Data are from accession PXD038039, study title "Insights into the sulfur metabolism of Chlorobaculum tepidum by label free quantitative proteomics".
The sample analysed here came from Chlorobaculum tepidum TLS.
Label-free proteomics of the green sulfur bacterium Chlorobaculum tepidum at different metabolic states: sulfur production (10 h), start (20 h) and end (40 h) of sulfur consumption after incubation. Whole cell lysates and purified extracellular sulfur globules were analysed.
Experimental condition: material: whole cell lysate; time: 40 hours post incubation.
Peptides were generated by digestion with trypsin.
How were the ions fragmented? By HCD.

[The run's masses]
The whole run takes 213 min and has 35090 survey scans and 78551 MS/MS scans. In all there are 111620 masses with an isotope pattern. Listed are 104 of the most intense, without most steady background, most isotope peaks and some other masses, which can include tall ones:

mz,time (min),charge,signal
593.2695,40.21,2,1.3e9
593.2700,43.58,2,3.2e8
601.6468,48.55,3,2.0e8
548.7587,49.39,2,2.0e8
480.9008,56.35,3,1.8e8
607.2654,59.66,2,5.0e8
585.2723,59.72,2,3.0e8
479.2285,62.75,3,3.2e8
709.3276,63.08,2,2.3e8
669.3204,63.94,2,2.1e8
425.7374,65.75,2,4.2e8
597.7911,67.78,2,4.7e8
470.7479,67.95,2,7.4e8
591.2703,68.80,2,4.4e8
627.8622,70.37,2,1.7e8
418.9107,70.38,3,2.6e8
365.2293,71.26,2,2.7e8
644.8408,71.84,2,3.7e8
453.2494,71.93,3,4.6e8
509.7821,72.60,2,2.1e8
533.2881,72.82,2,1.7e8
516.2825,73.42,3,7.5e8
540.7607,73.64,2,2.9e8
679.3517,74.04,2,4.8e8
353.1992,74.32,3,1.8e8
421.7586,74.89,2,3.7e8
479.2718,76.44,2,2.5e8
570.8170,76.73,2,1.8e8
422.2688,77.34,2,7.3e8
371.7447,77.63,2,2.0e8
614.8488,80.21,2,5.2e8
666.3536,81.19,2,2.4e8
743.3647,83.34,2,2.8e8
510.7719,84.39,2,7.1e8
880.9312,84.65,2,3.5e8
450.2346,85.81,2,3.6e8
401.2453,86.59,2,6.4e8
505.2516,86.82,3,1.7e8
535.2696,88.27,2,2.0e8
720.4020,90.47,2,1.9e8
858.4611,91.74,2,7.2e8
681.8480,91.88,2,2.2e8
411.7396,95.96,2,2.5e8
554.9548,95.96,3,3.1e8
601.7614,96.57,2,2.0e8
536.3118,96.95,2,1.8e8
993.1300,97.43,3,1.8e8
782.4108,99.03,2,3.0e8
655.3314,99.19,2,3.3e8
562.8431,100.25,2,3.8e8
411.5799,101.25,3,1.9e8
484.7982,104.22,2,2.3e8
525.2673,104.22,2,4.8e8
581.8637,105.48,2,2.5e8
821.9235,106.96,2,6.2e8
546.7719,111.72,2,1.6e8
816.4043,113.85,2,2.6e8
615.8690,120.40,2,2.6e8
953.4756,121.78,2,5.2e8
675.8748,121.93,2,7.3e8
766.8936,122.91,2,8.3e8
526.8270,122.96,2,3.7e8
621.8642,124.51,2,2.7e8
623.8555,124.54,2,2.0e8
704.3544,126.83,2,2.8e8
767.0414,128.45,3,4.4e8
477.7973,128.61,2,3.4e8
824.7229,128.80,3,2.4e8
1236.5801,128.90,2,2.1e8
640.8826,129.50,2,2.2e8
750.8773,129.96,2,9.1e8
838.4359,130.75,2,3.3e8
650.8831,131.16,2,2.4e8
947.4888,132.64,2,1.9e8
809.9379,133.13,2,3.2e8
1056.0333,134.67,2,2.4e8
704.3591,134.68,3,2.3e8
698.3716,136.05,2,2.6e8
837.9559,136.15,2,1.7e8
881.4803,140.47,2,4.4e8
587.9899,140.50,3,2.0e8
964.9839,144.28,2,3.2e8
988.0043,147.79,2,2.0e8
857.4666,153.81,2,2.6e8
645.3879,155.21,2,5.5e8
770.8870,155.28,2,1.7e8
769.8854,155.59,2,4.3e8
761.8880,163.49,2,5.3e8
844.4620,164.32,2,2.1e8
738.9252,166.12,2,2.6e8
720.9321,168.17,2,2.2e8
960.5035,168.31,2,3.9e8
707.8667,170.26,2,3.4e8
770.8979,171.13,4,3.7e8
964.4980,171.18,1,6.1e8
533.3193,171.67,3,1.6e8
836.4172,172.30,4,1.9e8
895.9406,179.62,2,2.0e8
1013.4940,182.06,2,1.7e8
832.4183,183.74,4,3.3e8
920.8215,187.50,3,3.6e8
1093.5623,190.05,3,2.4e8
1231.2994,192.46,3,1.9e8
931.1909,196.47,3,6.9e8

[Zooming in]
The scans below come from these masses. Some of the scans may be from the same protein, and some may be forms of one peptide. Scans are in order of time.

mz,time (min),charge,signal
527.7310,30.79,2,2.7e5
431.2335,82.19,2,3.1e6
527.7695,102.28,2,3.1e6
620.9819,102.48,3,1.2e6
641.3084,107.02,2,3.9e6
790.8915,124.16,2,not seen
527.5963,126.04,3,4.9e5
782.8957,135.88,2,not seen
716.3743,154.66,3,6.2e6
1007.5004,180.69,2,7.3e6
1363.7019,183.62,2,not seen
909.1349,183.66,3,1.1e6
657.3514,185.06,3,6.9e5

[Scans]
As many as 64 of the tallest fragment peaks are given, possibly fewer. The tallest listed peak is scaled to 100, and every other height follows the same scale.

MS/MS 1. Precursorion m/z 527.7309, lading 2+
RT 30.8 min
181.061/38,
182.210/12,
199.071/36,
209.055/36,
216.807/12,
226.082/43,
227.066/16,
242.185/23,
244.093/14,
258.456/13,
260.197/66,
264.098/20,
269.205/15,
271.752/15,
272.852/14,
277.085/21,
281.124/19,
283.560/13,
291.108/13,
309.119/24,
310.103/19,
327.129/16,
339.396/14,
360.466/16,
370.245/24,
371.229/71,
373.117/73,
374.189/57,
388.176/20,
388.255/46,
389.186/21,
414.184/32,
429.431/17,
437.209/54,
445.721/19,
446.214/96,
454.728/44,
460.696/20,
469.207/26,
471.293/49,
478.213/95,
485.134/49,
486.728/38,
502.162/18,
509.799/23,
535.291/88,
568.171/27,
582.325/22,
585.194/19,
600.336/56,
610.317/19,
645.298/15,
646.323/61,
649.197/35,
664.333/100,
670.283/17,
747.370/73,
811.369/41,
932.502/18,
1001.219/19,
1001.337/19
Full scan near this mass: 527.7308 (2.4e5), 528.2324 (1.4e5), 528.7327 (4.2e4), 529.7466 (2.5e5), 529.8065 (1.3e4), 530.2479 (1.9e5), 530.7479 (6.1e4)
Fragment ions: 664.333 [y5], 535.291 [y4], 373.117 [b3-H2O], 747.370 [y6-CH4SO], 371.229 [y3-NH3], 260.197 [y2], 646.323 [y5-H2O], 600.336 [y5-CH4SO], 471.293 [y4-CH4SO], 388.255 [y3], 226.082 [b2-H2O], 811.369 [y6], 649.197 [b5-H2O], 370.245 [y3-H2O], 242.185 [y2-H2O], 389.186 [M[+15.9949]QL internal], 502.162 [b4-H2O], 327.129 [b3-CH4SO], 227.066 [b2-NH3], 244.093 [b2]
Candidates: {"ENM[+15.9949]EM[+15.9949]QLK": "very strong, 99%"}

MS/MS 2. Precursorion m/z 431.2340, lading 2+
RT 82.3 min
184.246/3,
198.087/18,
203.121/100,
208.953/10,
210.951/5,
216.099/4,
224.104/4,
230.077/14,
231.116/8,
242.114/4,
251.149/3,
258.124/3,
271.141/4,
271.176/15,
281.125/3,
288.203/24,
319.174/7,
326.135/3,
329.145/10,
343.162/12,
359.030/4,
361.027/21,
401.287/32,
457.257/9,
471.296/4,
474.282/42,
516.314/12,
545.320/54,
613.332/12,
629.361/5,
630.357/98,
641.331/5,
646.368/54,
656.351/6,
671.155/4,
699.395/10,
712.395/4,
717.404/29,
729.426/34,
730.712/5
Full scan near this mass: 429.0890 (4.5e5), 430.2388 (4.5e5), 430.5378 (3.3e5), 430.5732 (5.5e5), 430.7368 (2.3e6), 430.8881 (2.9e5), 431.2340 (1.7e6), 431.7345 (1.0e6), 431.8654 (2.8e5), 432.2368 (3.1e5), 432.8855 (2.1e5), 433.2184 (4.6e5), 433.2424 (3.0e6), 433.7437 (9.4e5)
Fragment ions: 646.368 [y5], 545.320 [y4], 474.282 [y3], 717.404 [y6], 288.203 [y2], 198.087 [b3-H2O], 271.176 [y2-NH3], 699.395 [y6-H2O], 457.257 [y3-NH3], 216.099 [b3]
Candidates: {"GSATAWLR": "very strong, 99%"}
Likely co-fragmented peptide: MVNDILR/2 at m/z 430.74, with 231.116 [b2], 401.287 [y3], 516.314 [y4], 630.357 [y5], 729.426 [y6]

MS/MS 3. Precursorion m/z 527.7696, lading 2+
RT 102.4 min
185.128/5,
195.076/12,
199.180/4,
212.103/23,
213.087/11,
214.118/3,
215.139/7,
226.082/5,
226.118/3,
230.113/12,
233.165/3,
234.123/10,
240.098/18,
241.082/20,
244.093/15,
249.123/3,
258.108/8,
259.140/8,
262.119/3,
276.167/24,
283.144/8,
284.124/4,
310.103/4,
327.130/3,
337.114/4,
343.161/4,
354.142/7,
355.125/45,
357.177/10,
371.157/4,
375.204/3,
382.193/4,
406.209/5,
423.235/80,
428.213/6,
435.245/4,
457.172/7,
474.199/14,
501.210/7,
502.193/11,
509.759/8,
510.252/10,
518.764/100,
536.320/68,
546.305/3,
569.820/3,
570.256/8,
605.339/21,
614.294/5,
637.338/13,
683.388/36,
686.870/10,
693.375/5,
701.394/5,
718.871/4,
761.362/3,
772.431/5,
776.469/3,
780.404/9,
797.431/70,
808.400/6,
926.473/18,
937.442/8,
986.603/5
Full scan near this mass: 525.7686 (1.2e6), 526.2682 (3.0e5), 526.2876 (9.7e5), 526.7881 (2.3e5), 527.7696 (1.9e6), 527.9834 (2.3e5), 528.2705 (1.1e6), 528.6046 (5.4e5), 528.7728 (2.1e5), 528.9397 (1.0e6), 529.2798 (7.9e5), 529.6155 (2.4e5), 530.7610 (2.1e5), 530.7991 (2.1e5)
Fragment ions: 518.764 [parent-H2O++], 423.235 [y3], 797.431 [y6], 536.320 [y4], 355.125 [b3-NH3], 683.388 [y5], 276.167 [y2], 241.082 [b2-NH3], 240.098 [b2-H2O], 926.473 [y7], 244.093 [EN internal], 230.113 [a2], 502.193 [b4-NH3], 234.123 [NF-CO internal], 780.404 [y6-NH3], 259.140 [y2-NH3], 258.108 [b2], 501.210 [b4-H2O], 354.142 [b3-H2O], 406.209 [y3-NH3], 226.082 [EN-H2O internal], 614.294 [b5-H2O], 262.119 [NF internal], 375.204 [NFL internal], 249.123 [FT internal], 761.362 [b6-H2O]
Candidates: {"QENFLFTR": "very strong, 99%"}

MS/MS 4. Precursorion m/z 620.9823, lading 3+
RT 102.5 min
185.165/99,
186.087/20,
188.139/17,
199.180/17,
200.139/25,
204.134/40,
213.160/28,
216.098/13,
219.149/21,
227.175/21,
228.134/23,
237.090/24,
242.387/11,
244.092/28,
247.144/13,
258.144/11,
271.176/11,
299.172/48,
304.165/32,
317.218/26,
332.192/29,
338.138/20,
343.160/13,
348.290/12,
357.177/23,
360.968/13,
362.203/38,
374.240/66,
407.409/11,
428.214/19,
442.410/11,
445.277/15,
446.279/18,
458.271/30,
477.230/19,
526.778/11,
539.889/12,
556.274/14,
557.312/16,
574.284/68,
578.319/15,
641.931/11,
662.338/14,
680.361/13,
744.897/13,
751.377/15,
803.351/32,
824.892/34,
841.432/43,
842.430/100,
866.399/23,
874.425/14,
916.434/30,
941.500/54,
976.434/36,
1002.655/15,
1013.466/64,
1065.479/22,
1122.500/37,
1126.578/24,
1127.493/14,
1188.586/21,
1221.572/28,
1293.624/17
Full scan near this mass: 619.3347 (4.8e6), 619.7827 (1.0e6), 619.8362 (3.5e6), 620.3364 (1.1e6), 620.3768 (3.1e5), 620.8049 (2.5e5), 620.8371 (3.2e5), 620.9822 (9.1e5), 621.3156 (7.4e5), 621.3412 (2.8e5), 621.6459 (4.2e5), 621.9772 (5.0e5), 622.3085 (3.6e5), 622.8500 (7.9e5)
Fragment ions: -
Candidates: none found

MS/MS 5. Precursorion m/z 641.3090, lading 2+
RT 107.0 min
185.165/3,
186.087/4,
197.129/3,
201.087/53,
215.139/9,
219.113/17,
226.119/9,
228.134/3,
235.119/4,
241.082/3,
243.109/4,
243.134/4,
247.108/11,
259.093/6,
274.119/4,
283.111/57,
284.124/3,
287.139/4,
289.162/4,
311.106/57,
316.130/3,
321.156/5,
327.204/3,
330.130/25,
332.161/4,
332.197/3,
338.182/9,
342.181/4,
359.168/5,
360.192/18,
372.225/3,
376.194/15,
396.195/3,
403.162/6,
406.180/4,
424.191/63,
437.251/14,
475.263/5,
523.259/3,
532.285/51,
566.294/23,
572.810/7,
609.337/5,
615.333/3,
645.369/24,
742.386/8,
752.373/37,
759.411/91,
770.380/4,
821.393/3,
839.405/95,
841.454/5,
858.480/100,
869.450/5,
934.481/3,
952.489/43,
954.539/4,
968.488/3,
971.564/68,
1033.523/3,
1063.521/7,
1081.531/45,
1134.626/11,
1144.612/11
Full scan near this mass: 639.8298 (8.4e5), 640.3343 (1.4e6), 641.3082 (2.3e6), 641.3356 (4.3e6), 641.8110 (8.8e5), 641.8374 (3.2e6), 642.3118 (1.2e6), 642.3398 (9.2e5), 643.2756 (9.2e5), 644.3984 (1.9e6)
Fragment ions: 839.405 [y6], 201.087 [b2], 1081.531 [y8], 952.489 [y7], 752.373 [y5], 330.130 [b3], 566.294 [y4], 437.251 [y3], 338.182 [y2], 1063.521 [y8-H2O], 403.162 [SWE internal], 321.156 [y2-NH3], 821.393 [y6-H2O], 934.481 [y7-H2O]
Candidates: {"AEELSWEVYR": "very strong, 99%"}
Likely co-fragmented peptide: M[+15.9949]YLVNLGVSGGR/2 at m/z 641.33, with 289.162 [y3], 311.106 [b2], 376.194 [y4], 424.191 [b3], 475.263 [y5], 523.259 [b4], 532.285 [y6], 645.369 [y7], 759.411 [y8], 858.480 [y9], 971.564 [y10], 1134.626 [y11]

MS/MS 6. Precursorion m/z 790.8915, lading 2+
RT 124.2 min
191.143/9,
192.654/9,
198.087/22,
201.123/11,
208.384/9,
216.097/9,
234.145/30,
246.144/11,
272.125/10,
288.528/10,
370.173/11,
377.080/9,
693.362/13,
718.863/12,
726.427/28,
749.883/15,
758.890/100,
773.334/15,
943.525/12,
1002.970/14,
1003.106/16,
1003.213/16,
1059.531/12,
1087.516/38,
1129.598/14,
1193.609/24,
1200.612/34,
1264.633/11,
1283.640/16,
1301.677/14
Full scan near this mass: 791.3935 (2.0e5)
Fragment ions: 758.890 [parent-CH4SO++], 1087.516 [b10], 234.145 [y2], 198.087 [b3-H2O], 1283.640 [b12-CH4SO], 1301.677 [y11-CH4SO], 1129.598 [y9-CH4SO], 718.863 [y12++], 943.525 [y8-CH4SO], 1264.633 [y10], 370.173 [b5-H2O], 216.097 [b3]
Candidates: {"GSATAWLRDELM[+15.9949]SK": "very strong, 99%"}

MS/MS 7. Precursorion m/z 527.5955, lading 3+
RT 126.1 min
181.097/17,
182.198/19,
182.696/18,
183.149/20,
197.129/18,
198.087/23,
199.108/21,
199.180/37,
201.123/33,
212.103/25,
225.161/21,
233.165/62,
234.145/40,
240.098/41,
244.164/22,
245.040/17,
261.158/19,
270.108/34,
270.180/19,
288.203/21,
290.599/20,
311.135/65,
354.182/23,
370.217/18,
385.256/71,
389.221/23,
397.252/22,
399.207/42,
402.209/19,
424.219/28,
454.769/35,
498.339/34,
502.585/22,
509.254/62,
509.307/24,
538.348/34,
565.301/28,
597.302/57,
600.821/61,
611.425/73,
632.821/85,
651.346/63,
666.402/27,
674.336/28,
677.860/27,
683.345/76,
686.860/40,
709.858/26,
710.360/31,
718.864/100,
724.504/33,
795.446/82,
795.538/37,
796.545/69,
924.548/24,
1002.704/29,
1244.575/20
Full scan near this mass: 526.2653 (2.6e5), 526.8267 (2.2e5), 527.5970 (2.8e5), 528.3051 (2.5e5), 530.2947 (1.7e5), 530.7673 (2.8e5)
Fragment ions: 718.864 [y12++], 632.821 [y10++], 683.345 [y11++], 651.346 [y11-CH4SO++], 600.821 [y10-CH4SO++], 597.302 [y9++], 686.860 [y12-CH4SO++], 234.145 [y2], 710.360 [y12-H2O++ isotope], 565.301 [y9-CH4SO++], 674.336 [y11-H2O++], 709.858 [y12-H2O++], 198.087 [b3-H2O]
Candidates: {"GSATAWLRDELM[+15.9949]SK": "strong, 90%"}
Likely co-fragmented peptide: EQALIIPIR/2 at m/z 526.83, with 288.203 [y2], 385.256 [y3], 498.339 [y4], 611.425 [y5], 724.504 [y6]

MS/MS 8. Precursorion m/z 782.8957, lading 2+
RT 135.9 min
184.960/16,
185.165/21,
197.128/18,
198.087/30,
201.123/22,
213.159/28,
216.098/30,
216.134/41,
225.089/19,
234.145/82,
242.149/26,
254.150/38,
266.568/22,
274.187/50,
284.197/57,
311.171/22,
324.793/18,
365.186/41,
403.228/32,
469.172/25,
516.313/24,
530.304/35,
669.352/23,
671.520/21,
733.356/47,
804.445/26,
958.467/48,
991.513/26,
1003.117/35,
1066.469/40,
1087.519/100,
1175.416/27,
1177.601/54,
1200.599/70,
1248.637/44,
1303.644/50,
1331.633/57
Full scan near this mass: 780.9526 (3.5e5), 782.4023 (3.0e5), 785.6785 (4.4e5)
Relative to scan 6, the neutral mass is about 15.99 Da lighter. The peaks in common include scan 6's b3, b10 and y2. Shifted by that mass: that scan's y10 to 1248.637.
Fragment ions: 1087.519 [b10], 234.145 [y2], 1200.599 [b11], 1331.633 [b12], 1177.601 [y9], 1303.644 [a12], 958.467 [b9], 1248.637 [y10], 365.186 [y3], 216.134 [y2-H2O], 198.087 [b3-H2O], 216.098 [b3], 991.513 [y8]
Candidates: {"GSATAWLRDELMSK": "very strong, 99%"}

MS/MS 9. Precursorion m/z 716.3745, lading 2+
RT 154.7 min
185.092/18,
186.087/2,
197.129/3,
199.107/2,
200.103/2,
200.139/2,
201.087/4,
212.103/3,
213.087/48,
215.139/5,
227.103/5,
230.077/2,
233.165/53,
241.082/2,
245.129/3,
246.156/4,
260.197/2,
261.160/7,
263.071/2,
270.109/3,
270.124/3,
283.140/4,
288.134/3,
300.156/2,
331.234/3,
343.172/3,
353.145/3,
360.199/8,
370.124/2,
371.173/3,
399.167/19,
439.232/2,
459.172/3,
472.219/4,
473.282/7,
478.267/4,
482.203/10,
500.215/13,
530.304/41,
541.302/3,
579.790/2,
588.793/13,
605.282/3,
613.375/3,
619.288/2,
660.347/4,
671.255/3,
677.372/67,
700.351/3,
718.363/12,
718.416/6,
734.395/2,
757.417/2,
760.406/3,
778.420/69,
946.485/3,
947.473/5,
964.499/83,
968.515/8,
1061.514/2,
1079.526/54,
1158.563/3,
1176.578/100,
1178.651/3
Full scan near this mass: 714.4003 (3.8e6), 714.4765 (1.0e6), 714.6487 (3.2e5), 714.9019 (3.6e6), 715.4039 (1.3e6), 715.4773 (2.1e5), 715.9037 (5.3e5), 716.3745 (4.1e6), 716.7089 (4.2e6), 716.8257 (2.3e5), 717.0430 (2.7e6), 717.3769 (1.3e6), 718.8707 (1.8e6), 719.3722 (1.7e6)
Fragment ions: -
Candidates: no confident match

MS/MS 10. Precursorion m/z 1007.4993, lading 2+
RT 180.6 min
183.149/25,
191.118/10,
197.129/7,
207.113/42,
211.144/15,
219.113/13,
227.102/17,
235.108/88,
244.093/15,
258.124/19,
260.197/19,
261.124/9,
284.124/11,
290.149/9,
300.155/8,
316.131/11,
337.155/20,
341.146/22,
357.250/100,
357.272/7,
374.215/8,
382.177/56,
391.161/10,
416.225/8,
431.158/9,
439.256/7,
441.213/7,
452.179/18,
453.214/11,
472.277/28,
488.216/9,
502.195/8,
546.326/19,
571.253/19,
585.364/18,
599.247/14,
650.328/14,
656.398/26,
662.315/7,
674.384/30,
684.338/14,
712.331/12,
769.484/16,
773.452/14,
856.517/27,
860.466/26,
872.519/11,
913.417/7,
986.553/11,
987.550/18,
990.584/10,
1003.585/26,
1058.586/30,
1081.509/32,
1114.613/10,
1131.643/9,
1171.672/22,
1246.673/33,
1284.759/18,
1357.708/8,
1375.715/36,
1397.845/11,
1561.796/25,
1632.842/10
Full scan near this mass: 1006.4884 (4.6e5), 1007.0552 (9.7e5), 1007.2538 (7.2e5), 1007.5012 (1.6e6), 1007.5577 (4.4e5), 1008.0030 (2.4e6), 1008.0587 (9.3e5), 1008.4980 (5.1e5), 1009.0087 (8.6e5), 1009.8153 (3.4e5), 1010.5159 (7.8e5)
Fragment ions: 357.250 [y3], 235.108 [b2], 382.177 [b3], 207.113 [a2], 1375.715 [y12], 1246.673 [y11], 472.277 [y4], 856.517 [y8], 656.398 [y6], 1003.585 [y9], 1561.796 [y13], 183.149 [PL-CO internal], 260.197 [y2], 258.124 [AW internal], 585.364 [y5], 769.484 [y7], 244.093 [DQ internal], 211.144 [PL internal], 219.113 [AF internal], 316.131 [WE internal], 453.214 [b4], 986.553 [y9-NH3], 191.118 [AF-CO internal], 1114.613 [y10-NH3], 1632.842 [y14], 391.161 [DQF internal], 1131.643 [y10], 290.149 [AFA internal], 431.158 [WED internal], 1357.708 [y12-H2O], 300.155 [ALD internal], 502.195 [AWED internal], 439.256 [LDPL internal]
Candidates: {"YAFAWEDQFSLALDPLK": "very strong, 99%"}
Likely co-fragmented peptide: AGPENFLLLADVVGANATLK/2 at m/z 1007.05, with 546.326 [y5], 674.384 [y7], 773.452 [y8], 872.519 [y9], 987.550 [y10], 1058.586 [y11], 1171.672 [y12], 1284.759 [y13], 1397.845 [y14]

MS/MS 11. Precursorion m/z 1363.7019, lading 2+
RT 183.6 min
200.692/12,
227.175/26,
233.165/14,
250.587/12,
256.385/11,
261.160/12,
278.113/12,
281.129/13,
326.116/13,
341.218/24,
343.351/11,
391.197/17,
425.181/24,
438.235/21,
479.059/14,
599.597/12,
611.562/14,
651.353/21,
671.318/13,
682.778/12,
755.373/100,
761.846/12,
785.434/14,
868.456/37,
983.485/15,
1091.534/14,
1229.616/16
Fragment ions: 755.373 [y7], 868.456 [y8], 227.175 [b2], 425.181 [NYF internal], 341.218 [b3], 651.353 [b5], 438.235 [y4], 391.197 [INY internal], 1229.616 [y11], 983.485 [y9], 233.165 [FI-CO internal], 261.160 [FI internal], 278.113 [NY internal]
Candidates: {"LINYFIINDNLYFVDLPGYGYAK picked at isotope +1": "strong, 90%"}

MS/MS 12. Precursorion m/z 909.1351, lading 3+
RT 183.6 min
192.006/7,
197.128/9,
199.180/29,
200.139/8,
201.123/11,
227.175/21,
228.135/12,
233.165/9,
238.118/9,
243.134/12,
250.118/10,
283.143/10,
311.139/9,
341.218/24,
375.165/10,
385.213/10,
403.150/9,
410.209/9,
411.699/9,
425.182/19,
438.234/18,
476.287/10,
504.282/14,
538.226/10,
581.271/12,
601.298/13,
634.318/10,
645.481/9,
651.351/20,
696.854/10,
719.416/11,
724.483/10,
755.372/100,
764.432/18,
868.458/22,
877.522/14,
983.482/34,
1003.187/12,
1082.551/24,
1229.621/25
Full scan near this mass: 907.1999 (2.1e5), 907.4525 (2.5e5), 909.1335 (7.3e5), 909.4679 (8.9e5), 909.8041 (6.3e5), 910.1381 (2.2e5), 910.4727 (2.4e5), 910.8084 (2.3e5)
Fragment ions: 755.372 [y7], 983.482 [y9], 199.180 [a2], 1229.621 [y11], 1082.551 [y10], 341.218 [b3], 868.458 [y8], 227.175 [b2], 651.351 [b5], 425.182 [NYF internal], 764.432 [b6], 438.234 [y4], 504.282 [b4], 877.522 [b7], 601.298 [y5], 228.135 [IN internal], 201.123 [y2-NH3], 375.165 [PGYG internal], 538.226 [PGYGY internal], 634.318 [b5-NH3], 283.143 [YF-CO internal], 476.287 [a4], 311.139 [YF internal], 410.209 [YFV internal], 200.139 [y2-H2O]
Candidates: {"LINYFIINDNLYFVDLPGYGYAK": "very strong, 99%"}

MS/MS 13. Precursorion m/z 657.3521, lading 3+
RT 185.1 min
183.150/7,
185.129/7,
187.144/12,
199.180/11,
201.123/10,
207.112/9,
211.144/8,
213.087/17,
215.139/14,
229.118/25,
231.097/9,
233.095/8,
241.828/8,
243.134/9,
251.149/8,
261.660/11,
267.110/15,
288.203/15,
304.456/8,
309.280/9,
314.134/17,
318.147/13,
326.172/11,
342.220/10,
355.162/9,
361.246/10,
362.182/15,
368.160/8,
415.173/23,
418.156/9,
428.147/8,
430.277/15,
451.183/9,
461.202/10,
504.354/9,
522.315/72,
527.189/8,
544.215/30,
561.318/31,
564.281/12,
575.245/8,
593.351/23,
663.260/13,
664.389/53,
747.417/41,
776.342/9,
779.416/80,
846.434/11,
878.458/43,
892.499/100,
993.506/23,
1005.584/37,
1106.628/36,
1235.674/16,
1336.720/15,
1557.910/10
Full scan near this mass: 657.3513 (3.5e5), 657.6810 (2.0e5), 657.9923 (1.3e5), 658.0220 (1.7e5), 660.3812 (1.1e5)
Fragment ions: 892.499 [y8], 779.416 [y7], 522.315 [y4], 664.389 [y6], 1005.584 [y9], 1106.628 [y10], 229.118 [LD internal], 593.351 [y5], 213.087 [TE-H2O internal], 1235.674 [y11], 1336.720 [y12], 288.203 [y2], 215.139 [TI internal], 187.144 [TI-CO internal], 261.660 [y4++], 201.123 [LD-CO internal], 451.183 [DSFT internal], 355.162 [DAAP internal], 231.097 [TE internal], 251.149 [HI internal]
Candidates: {"GLLDSFTETIIDAAPHIR picked at isotope +1": "very strong, 99%"}

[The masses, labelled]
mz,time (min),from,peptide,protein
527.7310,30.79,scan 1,ENM[+15.9949]EM[+15.9949]QLK,thiC
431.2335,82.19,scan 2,GSATAWLR,thiC
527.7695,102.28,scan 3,QENFLFTR,thiC
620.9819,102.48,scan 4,unknown,-
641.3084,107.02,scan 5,AEELSWEVYR,thiC
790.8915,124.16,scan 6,GSATAWLRDELM[+15.9949]SK,thiC
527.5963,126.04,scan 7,GSATAWLRDELM[+15.9949]SK,thiC
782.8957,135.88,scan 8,GSATAWLRDELMSK,thiC
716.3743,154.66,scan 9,unknown,-
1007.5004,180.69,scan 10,YAFAWEDQFSLALDPLK,thiC
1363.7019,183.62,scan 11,LINYFIINDNLYFVDLPGYGYAK picked at isotope +1,engB
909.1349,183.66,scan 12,LINYFIINDNLYFVDLPGYGYAK,engB
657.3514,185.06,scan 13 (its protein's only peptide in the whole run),GLLDSFTETIIDAAPHIR picked at isotope +1,ABC transporter permease (Q8KFR4) (rests on one peptide)

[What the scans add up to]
- Scans 1, 2, 3, 5, 6, 7, 8 and 10: 6 peptides of Phosphomethylpyrimidine synthase (thiC, Q8KCH9). These scans cover residues 259-268, 320-327, 397-404, 481-494 and 497-513 of its 556 residues.